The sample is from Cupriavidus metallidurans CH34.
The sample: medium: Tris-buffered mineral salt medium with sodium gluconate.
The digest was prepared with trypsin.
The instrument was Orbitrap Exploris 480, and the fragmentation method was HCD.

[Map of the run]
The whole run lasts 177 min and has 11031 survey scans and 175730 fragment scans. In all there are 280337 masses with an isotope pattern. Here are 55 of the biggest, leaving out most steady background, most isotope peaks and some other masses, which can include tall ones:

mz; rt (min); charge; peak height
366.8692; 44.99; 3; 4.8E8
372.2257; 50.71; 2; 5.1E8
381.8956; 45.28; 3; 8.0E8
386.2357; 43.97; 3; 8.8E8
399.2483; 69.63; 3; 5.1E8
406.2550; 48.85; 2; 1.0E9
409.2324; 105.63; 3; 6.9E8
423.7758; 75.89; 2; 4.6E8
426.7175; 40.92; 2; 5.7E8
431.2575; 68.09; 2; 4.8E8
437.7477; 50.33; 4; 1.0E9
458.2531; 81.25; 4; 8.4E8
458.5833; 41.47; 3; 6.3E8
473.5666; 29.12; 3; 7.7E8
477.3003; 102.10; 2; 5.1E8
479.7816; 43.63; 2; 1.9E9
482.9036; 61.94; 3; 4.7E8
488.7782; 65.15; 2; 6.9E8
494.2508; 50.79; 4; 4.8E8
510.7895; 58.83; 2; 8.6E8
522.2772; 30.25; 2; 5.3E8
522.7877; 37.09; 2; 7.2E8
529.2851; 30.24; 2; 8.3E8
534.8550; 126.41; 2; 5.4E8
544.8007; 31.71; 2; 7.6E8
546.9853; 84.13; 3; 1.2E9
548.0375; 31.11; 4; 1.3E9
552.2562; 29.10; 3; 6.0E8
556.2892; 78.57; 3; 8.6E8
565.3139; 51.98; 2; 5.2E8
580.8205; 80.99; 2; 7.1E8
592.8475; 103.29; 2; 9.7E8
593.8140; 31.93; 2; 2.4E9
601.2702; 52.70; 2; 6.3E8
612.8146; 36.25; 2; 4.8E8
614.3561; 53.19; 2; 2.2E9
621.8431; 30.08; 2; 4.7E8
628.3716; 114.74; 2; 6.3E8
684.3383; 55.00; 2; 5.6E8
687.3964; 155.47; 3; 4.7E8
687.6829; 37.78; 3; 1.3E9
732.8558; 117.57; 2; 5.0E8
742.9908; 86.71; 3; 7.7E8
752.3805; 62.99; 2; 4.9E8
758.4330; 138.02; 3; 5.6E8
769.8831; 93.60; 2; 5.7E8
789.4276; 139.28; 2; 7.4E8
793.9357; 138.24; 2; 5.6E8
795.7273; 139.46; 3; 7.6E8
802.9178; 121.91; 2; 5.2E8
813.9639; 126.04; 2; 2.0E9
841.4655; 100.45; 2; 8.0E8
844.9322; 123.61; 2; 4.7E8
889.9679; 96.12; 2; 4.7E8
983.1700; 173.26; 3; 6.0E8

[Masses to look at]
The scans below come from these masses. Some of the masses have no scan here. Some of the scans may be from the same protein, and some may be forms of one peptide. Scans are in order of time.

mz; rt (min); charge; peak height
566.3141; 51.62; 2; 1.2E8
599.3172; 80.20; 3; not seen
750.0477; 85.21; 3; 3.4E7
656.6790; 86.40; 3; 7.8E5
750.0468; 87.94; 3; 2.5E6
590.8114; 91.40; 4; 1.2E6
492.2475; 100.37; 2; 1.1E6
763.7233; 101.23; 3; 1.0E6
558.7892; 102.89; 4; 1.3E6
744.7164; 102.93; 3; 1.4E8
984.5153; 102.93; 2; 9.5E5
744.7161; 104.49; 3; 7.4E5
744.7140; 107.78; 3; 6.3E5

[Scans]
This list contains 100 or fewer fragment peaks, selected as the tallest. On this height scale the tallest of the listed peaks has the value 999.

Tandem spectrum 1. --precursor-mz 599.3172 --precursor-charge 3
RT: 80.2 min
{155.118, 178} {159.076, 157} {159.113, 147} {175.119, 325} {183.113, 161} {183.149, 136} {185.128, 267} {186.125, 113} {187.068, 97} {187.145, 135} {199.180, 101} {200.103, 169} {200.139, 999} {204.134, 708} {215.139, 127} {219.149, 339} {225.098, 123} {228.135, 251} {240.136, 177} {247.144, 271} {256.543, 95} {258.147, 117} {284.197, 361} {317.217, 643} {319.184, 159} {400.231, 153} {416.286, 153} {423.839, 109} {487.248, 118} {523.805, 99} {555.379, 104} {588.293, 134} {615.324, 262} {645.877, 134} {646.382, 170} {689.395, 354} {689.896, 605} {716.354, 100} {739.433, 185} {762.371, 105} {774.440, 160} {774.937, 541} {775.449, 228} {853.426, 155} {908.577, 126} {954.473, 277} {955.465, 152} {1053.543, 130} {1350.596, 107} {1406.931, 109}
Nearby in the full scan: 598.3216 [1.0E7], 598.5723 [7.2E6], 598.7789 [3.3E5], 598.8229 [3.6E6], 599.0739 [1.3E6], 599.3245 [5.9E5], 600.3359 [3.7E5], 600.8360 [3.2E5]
First choice: NILGMTLVTHQTGPEGK, probability 0.99
From: Succinate--CoA ligase [ADP-forming] subunit beta (sucC, Q1LR71)
Fragment matches: 186.125: y2-H2O, 200.139: a2, 204.134: y2, 228.135: b2, 284.197: internal-ILG, 487.248: y5, 588.293: y6, 716.354: y7, 853.426: y8, 954.473: y9, 1053.543: y10

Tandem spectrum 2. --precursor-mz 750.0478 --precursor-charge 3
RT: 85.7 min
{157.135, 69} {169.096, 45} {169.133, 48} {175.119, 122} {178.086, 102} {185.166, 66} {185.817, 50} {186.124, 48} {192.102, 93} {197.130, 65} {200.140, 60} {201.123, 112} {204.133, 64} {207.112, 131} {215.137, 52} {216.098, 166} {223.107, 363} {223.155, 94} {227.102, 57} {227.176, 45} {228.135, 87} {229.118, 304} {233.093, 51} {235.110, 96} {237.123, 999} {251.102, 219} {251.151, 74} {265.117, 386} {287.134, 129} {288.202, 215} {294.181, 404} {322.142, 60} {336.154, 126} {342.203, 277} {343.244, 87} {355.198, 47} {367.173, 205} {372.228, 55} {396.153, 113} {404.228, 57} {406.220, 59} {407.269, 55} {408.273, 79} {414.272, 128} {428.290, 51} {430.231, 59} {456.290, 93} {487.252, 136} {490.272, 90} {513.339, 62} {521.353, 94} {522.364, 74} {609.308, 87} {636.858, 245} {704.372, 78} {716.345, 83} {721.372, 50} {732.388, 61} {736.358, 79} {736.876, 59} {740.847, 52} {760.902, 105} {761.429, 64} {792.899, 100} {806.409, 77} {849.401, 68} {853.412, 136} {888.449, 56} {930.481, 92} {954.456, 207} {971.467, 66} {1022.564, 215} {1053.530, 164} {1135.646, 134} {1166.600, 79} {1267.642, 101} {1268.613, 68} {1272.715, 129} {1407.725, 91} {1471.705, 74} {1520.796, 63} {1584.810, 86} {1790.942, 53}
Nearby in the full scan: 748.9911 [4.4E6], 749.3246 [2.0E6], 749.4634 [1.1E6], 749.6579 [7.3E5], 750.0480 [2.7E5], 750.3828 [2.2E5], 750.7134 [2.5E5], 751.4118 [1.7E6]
Against scan 1, this peptide measures about 452.19 Da heavier. Recurring here: that scan's y2, y5, y7, y8, y9 and y10.
First choice: TYATNILGM[+15.9949]TLVTHQTGPEGK, probability 0.99
From: Succinate--CoA ligase [ADP-forming] subunit beta (sucC, Q1LR71)
Fragment matches: 186.124: y2-H2O, 204.133: y2, 237.123: a2, 265.117: b2, 287.134: internal-ATN, 336.154: b3, 367.173: internal-THQ, 430.231: y4, 487.252: y5, 716.345: y7, 736.358: y14^2, 760.902: y15-CH4SO^2, 792.899: y15^2, 853.412: y8, 954.456: y9, 1053.530: y10, 1166.600: y11, 1267.642: y12, 1407.725: y14-CH4SO, 1471.705: y14, 1520.796: y15-CH4SO, 1584.810: y15

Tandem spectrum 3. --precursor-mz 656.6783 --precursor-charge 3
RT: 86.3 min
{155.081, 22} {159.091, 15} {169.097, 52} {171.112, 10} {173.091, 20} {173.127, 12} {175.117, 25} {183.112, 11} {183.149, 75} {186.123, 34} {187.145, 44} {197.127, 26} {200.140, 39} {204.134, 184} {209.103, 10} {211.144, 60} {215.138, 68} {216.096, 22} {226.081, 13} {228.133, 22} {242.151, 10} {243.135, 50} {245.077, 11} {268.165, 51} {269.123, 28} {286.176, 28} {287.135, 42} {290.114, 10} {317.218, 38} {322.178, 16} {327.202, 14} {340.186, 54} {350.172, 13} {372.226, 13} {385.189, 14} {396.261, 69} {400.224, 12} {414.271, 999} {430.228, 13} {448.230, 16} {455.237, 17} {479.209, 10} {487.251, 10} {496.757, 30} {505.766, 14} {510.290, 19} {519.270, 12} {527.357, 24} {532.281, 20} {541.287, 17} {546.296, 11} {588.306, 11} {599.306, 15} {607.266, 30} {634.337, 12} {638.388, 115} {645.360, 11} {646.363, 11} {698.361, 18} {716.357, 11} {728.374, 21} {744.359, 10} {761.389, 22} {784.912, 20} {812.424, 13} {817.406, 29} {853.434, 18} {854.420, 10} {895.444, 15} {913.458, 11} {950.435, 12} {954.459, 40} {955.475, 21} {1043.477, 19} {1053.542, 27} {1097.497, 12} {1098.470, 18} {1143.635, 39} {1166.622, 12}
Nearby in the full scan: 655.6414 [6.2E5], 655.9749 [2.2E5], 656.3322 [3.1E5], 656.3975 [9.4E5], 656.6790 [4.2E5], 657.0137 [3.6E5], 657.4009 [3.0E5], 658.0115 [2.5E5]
Relative to scan 1, this peptide measures about 172.08 Da heavier. The peaks in common include that scan's y2, y5, y6, y7, y9 and y10. Moved by the same mass: that scan's b2 to 400.224 (b4 here).
First choice: ATNILGMTLVTHQTGPEGK, probability 0.98
From: Succinate--CoA ligase [ADP-forming] subunit beta (sucC, Q1LR71)
Fragment matches: 155.081: b2-H2O, 173.091: b2, 186.123: y2-H2O, 204.134: y2, 269.123: b3-H2O, 287.135: b3, 350.172: y7-NH3^2, 372.226: a4, 400.224: b4, 430.228: y4, 487.251: y5, 588.306: y6, 634.337: y12^2, 716.357: y7, 728.374: y14^2, 761.389: b15-NH3^2, 784.912: y15^2, 954.459: y9, 1053.542: y10, 1166.622: y11

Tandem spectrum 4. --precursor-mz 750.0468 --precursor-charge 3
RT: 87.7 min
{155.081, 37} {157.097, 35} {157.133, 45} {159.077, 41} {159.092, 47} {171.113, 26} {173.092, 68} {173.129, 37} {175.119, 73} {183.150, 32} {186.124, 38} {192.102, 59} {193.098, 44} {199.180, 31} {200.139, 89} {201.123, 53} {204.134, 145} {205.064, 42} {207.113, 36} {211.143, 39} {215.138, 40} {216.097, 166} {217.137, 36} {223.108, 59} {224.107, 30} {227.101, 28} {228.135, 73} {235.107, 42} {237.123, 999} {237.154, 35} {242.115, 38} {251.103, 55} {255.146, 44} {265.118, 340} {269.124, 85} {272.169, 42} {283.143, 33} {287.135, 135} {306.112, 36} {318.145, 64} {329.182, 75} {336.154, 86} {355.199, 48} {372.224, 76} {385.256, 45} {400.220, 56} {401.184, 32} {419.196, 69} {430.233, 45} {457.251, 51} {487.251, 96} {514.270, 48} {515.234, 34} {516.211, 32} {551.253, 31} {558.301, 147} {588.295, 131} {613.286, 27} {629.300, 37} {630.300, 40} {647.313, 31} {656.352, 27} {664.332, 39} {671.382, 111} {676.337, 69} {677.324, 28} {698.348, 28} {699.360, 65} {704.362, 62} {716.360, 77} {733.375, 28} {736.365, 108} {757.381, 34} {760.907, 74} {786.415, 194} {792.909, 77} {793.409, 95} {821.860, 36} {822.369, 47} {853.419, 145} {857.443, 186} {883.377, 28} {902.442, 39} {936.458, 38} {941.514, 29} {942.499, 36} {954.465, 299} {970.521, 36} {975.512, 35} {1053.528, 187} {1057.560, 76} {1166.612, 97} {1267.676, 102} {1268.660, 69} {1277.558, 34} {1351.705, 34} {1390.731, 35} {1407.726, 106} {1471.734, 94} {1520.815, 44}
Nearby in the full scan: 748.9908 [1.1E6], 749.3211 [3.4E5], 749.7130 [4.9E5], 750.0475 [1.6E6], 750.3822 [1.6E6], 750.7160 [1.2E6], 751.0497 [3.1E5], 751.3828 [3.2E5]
Same precursor as scan 2, but 2 min later. Recurring here: scan 2's y7, y8, y9, y10, y11, y14, y14^2 and y15^2.
First choice: TYATNILGM[+15.9949]TLVTHQTGPEGK, probability 0.99
From: Succinate--CoA ligase [ADP-forming] subunit beta (sucC, Q1LR71)
Fragment matches: 155.081: internal-GP, 159.077: internal-TG, 171.113: internal-LG, 173.092: internal-AT, 173.129: internal-VT-CO, 186.124: y2-H2O, 200.139: internal-NI-CO, 201.123: internal-VT, 204.134: y2, 205.064: internal-GM[+15.9949], 207.113: internal-YA-CO, 215.138: internal-TL, 216.097: internal-TN, 227.101: internal-PE, 228.135: internal-NI, 235.107: internal-YA, 237.123: a2, 265.118: b2, 269.124: internal-ATN-H2O, 287.135: internal-ATN, 306.112: internal-GM[+15.9949]T, 318.145: b3-H2O, 329.182: internal-TNI, 336.154: b3, 400.220: internal-ATNI, 419.196: b4-H2O, 430.233: y4, 487.251: y5, 551.253: b5, 588.295: y6, 647.313: b6-NH3, 664.332: b6, 698.348: y7-H2O, 704.362: y14-CH4SO^2, 716.360: y7, 736.365: y14^2, 760.907: y15-CH4SO^2, 792.909: y15^2, 793.409: y15^2 M+1, 853.419: y8, 936.458: y9-H2O, 954.465: y9, 1053.528: y10, 1166.612: y11, 1267.676: y12, 1407.726: y14-CH4SO, 1471.734: y14, 1520.815: y15-CH4SO

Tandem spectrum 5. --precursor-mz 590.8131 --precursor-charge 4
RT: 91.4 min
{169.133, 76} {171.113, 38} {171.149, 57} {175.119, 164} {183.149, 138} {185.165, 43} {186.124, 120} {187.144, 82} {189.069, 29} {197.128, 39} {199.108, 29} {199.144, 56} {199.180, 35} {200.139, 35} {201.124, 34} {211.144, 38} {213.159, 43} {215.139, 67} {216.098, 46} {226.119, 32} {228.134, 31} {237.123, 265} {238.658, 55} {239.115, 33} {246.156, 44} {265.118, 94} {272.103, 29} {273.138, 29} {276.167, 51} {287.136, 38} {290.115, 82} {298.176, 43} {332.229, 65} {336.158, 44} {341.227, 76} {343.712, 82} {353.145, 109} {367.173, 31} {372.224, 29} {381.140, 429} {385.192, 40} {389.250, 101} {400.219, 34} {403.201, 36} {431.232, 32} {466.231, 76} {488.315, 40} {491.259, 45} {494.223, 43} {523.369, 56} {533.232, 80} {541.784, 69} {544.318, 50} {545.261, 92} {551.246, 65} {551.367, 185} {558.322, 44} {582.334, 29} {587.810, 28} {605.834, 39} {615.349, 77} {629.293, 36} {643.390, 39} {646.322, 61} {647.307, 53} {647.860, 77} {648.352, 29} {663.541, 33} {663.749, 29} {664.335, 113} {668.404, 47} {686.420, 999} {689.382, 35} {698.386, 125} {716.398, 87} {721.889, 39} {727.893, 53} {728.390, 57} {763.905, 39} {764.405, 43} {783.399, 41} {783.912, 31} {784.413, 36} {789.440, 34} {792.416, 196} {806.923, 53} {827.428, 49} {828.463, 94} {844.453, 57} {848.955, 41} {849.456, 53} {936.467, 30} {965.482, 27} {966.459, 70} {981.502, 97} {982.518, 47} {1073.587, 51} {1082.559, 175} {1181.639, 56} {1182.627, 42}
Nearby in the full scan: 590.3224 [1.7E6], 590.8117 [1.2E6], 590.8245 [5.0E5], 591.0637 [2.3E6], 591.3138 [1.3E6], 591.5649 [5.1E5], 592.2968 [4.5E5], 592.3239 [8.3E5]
Relative to scan 2, this peptide measures about 112.10 Da heavier. The peaks in common include that scan's b2 and b3. Moved by the same mass, divided by the ion's charge: that scan's y14^2 to 792.416 (y15^2 here), y15^2 to 848.955 (y16^2 here).
First choice: TYATNILGMTLVTHQTGPEGKK, probability 0.99
From: Succinate--CoA ligase [ADP-forming] subunit beta (sucC, Q1LR71)
Fragment matches: 237.123: a2, 265.118: b2, 287.136: internal-ATN, 290.115: internal-GMT, 332.229: y3, 336.158: b3, 367.173: internal-THQ, 400.219: internal-ATNI, 403.201: internal-LGMT, 491.259: y9^2, 533.232: b5-H2O, 541.784: y10^2, 551.246: b5, 558.322: y5, 615.349: y6, 646.322: b6-H2O, 647.307: b6-NH3, 647.860: y12^2, 664.335: b6, 689.382: y13-H2O^2, 698.386: y13^2, 716.398: y7, 763.905: y14^2, 764.405: y14^2 M+1, 783.399: y15-H2O^2, 783.912: y15-NH3^2, 784.413: y15-NH3^2 M+1, 792.416: y15^2, 827.428: y8-NH3, 844.453: y8, 848.955: y16^2, 849.456: y16^2 M+1, 965.482: b9, 981.502: y9, 1082.559: y10, 1181.639: y11

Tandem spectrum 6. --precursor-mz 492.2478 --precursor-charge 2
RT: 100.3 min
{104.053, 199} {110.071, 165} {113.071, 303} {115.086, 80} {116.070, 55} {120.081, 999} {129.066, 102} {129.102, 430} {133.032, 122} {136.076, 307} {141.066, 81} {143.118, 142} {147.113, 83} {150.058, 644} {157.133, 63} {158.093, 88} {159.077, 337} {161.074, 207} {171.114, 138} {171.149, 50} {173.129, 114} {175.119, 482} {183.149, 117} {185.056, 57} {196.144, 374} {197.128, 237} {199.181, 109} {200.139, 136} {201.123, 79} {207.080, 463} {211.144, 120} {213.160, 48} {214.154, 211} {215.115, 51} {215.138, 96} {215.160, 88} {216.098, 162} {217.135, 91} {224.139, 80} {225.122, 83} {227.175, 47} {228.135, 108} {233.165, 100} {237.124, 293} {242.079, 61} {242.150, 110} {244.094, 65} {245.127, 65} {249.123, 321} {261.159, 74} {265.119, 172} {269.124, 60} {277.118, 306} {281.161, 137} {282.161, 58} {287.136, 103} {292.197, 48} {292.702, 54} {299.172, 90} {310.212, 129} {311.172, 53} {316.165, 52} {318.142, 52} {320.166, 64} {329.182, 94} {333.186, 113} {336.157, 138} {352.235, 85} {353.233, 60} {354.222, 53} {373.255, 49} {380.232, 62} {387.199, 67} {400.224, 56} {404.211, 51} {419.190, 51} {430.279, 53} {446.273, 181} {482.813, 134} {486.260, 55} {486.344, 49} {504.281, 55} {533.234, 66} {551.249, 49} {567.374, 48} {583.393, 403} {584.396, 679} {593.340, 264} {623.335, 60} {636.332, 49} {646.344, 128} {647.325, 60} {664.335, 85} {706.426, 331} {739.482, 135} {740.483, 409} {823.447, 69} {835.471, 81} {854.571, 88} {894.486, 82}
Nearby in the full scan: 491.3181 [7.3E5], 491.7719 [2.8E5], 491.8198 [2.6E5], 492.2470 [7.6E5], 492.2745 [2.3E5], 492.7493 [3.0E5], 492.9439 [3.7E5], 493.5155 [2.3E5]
Compared with scan 5, this peptide measures about 1376.74 Da lighter. The peaks in common include scan 5's b2, b3, b5 and b6.
First choice: TYATNILGM, probability 0.85
From: Succinate--CoA ligase [ADP-forming] subunit beta (sucC, Q1LR71)
Fragment matches: 104.053: immonium M, 136.076: immonium Y, 150.058: y1, 207.080: y2, 237.124: a2, 265.119: b2, 318.142: b3-H2O, 320.166: y3, 336.157: b3, 419.190: b4-H2O, 533.234: b5-H2O, 551.249: b5, 664.335: b6

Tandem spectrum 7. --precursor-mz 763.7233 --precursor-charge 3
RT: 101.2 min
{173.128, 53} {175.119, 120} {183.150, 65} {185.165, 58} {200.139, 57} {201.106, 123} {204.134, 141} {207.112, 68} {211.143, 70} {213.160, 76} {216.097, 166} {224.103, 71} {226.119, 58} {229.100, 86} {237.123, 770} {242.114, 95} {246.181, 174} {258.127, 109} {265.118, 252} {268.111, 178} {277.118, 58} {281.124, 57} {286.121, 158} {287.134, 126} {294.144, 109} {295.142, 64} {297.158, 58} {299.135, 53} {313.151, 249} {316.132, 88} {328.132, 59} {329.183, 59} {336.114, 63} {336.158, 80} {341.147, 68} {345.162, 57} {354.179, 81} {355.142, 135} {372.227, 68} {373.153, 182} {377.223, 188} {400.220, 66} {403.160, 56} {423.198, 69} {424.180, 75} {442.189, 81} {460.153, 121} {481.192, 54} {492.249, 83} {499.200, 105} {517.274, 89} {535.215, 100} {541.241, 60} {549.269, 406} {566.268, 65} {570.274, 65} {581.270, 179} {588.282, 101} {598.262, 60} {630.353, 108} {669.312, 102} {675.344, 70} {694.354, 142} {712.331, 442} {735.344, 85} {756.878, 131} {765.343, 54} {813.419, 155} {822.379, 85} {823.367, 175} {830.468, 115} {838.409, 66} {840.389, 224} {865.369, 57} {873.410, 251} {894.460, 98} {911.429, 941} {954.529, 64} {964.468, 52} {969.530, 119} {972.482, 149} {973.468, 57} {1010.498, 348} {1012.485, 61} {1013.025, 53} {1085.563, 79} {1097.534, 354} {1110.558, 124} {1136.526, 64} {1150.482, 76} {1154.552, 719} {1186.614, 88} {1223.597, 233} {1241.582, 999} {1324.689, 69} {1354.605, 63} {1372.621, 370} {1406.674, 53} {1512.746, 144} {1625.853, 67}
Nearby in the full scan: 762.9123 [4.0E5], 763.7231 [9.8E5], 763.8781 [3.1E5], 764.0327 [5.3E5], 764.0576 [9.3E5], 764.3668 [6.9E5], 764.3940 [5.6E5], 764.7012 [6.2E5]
First choice: TYATNILGMTLVTH[+57.0215]QTGPEGK, probability 0.25 or TYATNILGMTLVTHQTGPEGK[+57.0215], probability 0.10
From: Succinate--CoA ligase [ADP-forming] subunit beta (sucC, Q1LR71), if the peptide is right
Fragment matches (best match): 204.134: y2, 237.123: a2, 265.118: b2, 336.158: b3, 756.878: y14^2, 813.419: y15^2, 1013.025: y19^2, 1085.563: y20-H2O^2, 1110.558: y10, 1324.689: y12, 1512.746: y14

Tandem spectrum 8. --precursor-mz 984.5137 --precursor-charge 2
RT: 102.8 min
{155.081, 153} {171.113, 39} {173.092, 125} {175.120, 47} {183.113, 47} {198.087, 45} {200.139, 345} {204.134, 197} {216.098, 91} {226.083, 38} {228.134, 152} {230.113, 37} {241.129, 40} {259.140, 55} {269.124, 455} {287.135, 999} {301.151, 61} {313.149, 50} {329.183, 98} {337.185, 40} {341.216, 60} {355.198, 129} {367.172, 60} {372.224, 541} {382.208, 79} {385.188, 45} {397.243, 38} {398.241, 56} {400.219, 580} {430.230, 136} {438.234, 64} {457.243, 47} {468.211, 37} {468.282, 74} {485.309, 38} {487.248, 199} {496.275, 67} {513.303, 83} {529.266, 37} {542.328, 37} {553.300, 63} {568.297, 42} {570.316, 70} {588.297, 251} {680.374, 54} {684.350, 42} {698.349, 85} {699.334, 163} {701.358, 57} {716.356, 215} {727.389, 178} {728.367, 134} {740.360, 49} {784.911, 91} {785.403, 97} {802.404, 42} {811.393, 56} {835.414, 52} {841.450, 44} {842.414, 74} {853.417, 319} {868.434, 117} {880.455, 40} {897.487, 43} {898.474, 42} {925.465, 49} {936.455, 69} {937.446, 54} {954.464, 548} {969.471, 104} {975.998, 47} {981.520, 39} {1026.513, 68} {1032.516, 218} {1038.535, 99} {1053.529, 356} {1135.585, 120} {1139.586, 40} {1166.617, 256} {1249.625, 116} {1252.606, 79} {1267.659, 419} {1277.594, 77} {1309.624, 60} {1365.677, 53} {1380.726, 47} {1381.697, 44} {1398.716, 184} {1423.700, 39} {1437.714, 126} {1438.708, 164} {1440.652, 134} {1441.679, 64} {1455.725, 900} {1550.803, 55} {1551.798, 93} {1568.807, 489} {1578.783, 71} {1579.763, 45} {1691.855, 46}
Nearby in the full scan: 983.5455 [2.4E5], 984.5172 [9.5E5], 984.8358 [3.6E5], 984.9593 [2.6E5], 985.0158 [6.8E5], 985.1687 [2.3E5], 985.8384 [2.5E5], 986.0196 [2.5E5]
The same neutral mass as scan 3, at another charge, but 16 min later. Shared peaks include that scan's y5, y6, y7, y9, y10, y11, y14^2 and y15^2.
First choice: ATNILGMTLVTHQTGPEGK, probability 0.99
From: Succinate--CoA ligase [ADP-forming] subunit beta (sucC, Q1LR71)
Fragment matches: 155.081: b2-H2O, 171.113: internal-LG, 173.092: b2, 198.087: internal-TN-H2O, 200.139: internal-NI-CO, 204.134: y2, 216.098: internal-TN, 228.134: internal-NI, 230.113: internal-QT, 259.140: a3, 269.124: b3-H2O, 287.135: b3, 329.183: internal-TNI, 341.216: internal-NIL, 367.172: internal-THQ, 372.224: a4, 382.208: b4-H2O, 398.241: internal-NILG, 400.219: b4, 430.230: y4, 485.309: a5, 487.248: y5, 496.275: b5-NH3, 513.303: b5, 542.328: a6, 553.300: b6-NH3, 570.316: b6, 588.297: y6, 698.349: y7-H2O, 699.334: y7-NH3, 701.358: b7, 716.356: y7, 728.367: y14^2, 784.911: y15^2, 802.404: b8, 835.414: y8-H2O, 841.450: y16^2, 853.417: y8, 897.487: b9-H2O, 898.474: y17^2, 936.455: y9-H2O, 937.446: y9-NH3, 954.464: y9, 975.998: p-NH3^2, 1053.529: y10, 1166.617: y11, 1267.659: y12, 1380.726: b13, 1398.716: y13, 1437.714: y14-H2O, 1438.708: y14-NH3, 1455.725: y14, 1550.803: y15-H2O, 1551.798: y15-NH3, 1568.807: y15

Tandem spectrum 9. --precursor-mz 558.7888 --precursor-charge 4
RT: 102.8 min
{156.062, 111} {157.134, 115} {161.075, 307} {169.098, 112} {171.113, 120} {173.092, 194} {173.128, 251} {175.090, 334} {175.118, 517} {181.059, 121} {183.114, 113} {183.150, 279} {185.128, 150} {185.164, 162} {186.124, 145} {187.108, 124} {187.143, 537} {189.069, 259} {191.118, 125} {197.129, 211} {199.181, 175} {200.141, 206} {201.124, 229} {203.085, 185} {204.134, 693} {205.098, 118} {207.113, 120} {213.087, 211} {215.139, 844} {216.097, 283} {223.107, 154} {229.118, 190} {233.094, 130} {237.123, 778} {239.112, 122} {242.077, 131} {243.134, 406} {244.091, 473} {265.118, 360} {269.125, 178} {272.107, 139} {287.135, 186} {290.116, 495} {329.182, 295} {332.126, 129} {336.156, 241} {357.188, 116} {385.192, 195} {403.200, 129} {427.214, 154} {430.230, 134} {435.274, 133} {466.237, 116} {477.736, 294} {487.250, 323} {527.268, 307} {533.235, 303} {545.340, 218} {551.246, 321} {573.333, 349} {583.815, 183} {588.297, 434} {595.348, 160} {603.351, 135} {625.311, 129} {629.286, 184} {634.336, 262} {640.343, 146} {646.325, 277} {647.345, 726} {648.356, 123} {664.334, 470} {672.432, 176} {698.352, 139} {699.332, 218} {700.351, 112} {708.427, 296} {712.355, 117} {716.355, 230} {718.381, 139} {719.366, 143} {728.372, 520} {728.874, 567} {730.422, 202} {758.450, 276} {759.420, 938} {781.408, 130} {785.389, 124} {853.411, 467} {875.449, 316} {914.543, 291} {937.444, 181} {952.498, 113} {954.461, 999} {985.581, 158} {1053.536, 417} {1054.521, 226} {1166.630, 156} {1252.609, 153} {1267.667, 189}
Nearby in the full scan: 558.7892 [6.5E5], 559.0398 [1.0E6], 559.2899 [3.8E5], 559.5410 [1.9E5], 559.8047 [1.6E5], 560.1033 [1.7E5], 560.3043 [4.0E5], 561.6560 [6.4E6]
Relative to scan 4, this peptide measures about 15.99 Da lighter. Shared peaks include scan 4's y5, y6, y7, y8, y9, y10, y11 and y12. Moved by the same mass, divided by the ion's charge: that scan's y14^2 to 728.372.
First choice: TYATNILGMTLVTHQTGPEGK, probability 0.99
From: Succinate--CoA ligase [ADP-forming] subunit beta (sucC, Q1LR71)
Fragment matches: 186.124: y2-H2O, 187.108: y2-NH3, 204.134: y2, 237.123: a2, 265.118: b2, 269.125: internal-ATN-H2O, 272.107: internal-GMT-H2O, 287.135: internal-ATN, 290.116: internal-GMT, 329.182: internal-TNI, 336.156: b3, 403.200: internal-LGMT, 427.214: y8^2, 430.230: y4, 477.736: y9^2, 487.250: y5, 527.268: y10^2, 533.235: b5-H2O, 551.246: b5, 583.815: y11^2, 588.297: y6, 634.336: y12^2, 646.325: b6-H2O, 664.334: b6, 698.352: y7-H2O, 699.332: y7-NH3, 716.355: y7, 719.366: y14-H2O^2, 728.372: y14^2, 728.874: y14^2 M+1, 853.411: y8, 937.444: y9-NH3, 954.461: y9, 1053.536: y10, 1166.630: y11, 1267.667: y12

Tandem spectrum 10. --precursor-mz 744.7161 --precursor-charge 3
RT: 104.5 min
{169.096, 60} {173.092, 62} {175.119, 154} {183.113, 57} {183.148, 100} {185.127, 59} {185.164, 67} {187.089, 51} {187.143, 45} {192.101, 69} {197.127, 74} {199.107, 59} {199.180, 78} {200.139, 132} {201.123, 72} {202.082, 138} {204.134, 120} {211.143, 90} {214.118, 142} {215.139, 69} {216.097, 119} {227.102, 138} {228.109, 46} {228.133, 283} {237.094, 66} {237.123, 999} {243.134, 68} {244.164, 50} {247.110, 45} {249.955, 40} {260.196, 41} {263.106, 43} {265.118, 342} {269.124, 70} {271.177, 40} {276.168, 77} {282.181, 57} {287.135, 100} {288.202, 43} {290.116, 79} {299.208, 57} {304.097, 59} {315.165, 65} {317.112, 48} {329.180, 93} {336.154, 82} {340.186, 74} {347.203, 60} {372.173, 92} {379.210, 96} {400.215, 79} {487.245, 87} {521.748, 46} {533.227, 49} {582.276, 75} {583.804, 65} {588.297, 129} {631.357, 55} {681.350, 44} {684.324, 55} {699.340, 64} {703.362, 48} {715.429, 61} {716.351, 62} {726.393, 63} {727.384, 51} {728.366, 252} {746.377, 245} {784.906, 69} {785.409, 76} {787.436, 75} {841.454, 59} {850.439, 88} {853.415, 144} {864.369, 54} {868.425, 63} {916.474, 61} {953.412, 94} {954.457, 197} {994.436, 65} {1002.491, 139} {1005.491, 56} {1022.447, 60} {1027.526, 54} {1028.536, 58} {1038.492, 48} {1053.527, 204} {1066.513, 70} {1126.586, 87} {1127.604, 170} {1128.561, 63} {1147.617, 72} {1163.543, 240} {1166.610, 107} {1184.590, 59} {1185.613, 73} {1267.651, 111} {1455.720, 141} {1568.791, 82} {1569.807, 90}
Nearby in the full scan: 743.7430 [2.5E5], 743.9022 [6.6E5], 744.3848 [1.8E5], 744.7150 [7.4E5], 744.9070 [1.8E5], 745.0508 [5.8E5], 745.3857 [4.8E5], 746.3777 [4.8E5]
The same neutral mass as scan 9, in a different charge state, but 2 min later. Shared peaks include scan 9's y7, y8, y9, y10, y11, y11^2, y12 and y14^2.
First choice: TYATNILGMTLVTHQTGPEGK, probability 0.99
From: Succinate--CoA ligase [ADP-forming] subunit beta (sucC, Q1LR71)
Fragment matches: 204.134: y2, 237.123: a2, 247.110: b2-H2O, 265.118: b2, 269.124: internal-ATN-H2O, 287.135: internal-ATN, 290.116: internal-GMT, 315.165: y3-H2O, 329.180: internal-TNI, 336.154: b3, 400.215: internal-ATNI, 487.245: y5, 533.227: b5-H2O, 583.804: y11^2, 588.297: y6, 699.340: y7-NH3, 716.351: y7, 728.366: y14^2, 784.906: y15^2, 785.409: y15^2 M+1, 841.454: y16^2, 853.415: y8, 954.457: y9, 1053.527: y10, 1066.513: b10, 1166.610: y11, 1267.651: y12, 1455.720: y14, 1568.791: y15, 1569.807: y15 M+1

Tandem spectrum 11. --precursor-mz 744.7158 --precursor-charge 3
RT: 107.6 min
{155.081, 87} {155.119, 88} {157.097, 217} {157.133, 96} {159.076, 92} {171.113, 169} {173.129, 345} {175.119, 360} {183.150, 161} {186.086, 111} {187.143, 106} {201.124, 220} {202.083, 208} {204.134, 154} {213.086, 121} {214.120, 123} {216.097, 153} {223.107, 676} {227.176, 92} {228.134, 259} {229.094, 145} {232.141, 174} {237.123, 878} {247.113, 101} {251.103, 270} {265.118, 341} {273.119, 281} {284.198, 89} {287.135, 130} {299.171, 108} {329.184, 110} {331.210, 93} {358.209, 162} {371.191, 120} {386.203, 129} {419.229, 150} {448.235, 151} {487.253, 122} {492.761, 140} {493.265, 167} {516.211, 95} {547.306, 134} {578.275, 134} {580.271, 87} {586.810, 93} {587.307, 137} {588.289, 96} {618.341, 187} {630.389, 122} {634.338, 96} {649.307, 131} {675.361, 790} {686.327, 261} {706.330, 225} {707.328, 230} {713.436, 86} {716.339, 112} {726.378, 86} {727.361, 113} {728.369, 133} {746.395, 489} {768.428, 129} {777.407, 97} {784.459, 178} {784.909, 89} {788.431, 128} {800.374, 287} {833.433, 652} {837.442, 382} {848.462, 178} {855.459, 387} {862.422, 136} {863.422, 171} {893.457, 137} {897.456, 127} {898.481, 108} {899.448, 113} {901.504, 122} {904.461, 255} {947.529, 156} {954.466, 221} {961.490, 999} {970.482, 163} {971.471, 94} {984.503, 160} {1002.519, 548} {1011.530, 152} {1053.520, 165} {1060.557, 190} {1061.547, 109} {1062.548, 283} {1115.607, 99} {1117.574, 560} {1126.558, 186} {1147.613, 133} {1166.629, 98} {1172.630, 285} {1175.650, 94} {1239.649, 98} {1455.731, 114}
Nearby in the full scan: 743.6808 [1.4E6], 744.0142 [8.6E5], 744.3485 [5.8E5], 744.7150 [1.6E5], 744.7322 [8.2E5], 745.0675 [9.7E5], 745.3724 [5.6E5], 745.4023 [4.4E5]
The same neutral mass as scan 9, at another charge, but 5 min later. Recurring here: that scan's y2, y5, y6, y9, y10, y11, y12^2 and y14^2.
First choice: TYATNILGMTLVTHQTGPEGK, probability 0.90
From: Succinate--CoA ligase [ADP-forming] subunit beta (sucC, Q1LR71)
Fragment matches: 204.134: y2, 237.123: a2, 265.118: b2, 487.253: y5, 588.289: y6, 634.338: y12^2, 728.369: y14^2, 777.407: b7, 784.909: y15^2, 893.457: b17-NH3^2, 898.481: y17^2, 954.466: y9, 984.503: y19^2, 1053.520: y10, 1166.629: y11, 1455.731: y14
Likely interfering peptide: AGLKPSDVSFIGVGASAGAVAAMR/3 at m/z 744.73, with 175.119: y1, 448.235: y4, 547.306: y5, 618.341: y6, 675.361: y7, 746.395: y8, 768.428: b8, 833.433: y9, 855.459: b9, 961.490: y11, 1060.557: y12, 1115.607: b11, 1117.574: y13, 1172.630: b12

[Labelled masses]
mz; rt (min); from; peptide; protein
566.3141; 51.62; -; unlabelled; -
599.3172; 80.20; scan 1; NILGMTLVTHQTGPEGK; sucC
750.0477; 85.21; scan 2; TYATNILGM[+15.9949]TLVTHQTGPEGK; sucC
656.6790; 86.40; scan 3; ATNILGMTLVTHQTGPEGK; sucC
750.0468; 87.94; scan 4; TYATNILGM[+15.9949]TLVTHQTGPEGK; sucC
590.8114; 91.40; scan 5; TYATNILGMTLVTHQTGPEGKK; sucC
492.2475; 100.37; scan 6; TYATNILGM; sucC
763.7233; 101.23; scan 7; TYATNILGMTLVTH[+57.0215]QTGPEGK (only a guess); sucC, if the peptide is right
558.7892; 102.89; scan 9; TYATNILGMTLVTHQTGPEGK; sucC
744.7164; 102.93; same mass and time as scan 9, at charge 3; TYATNILGMTLVTHQTGPEGK; sucC
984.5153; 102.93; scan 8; ATNILGMTLVTHQTGPEGK; sucC
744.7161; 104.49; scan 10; TYATNILGMTLVTHQTGPEGK; sucC
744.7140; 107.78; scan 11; TYATNILGMTLVTHQTGPEGK; sucC

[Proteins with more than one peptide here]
- Scans 1, 2, 3, 4, 5, 6, 8, 9, 10 and 11: 5 peptides of Succinate--CoA ligase [ADP-forming] subunit beta (sucC, Q1LR71). These scans cover residues 71-92 of its 388 residues. Scan 7 may belong here too.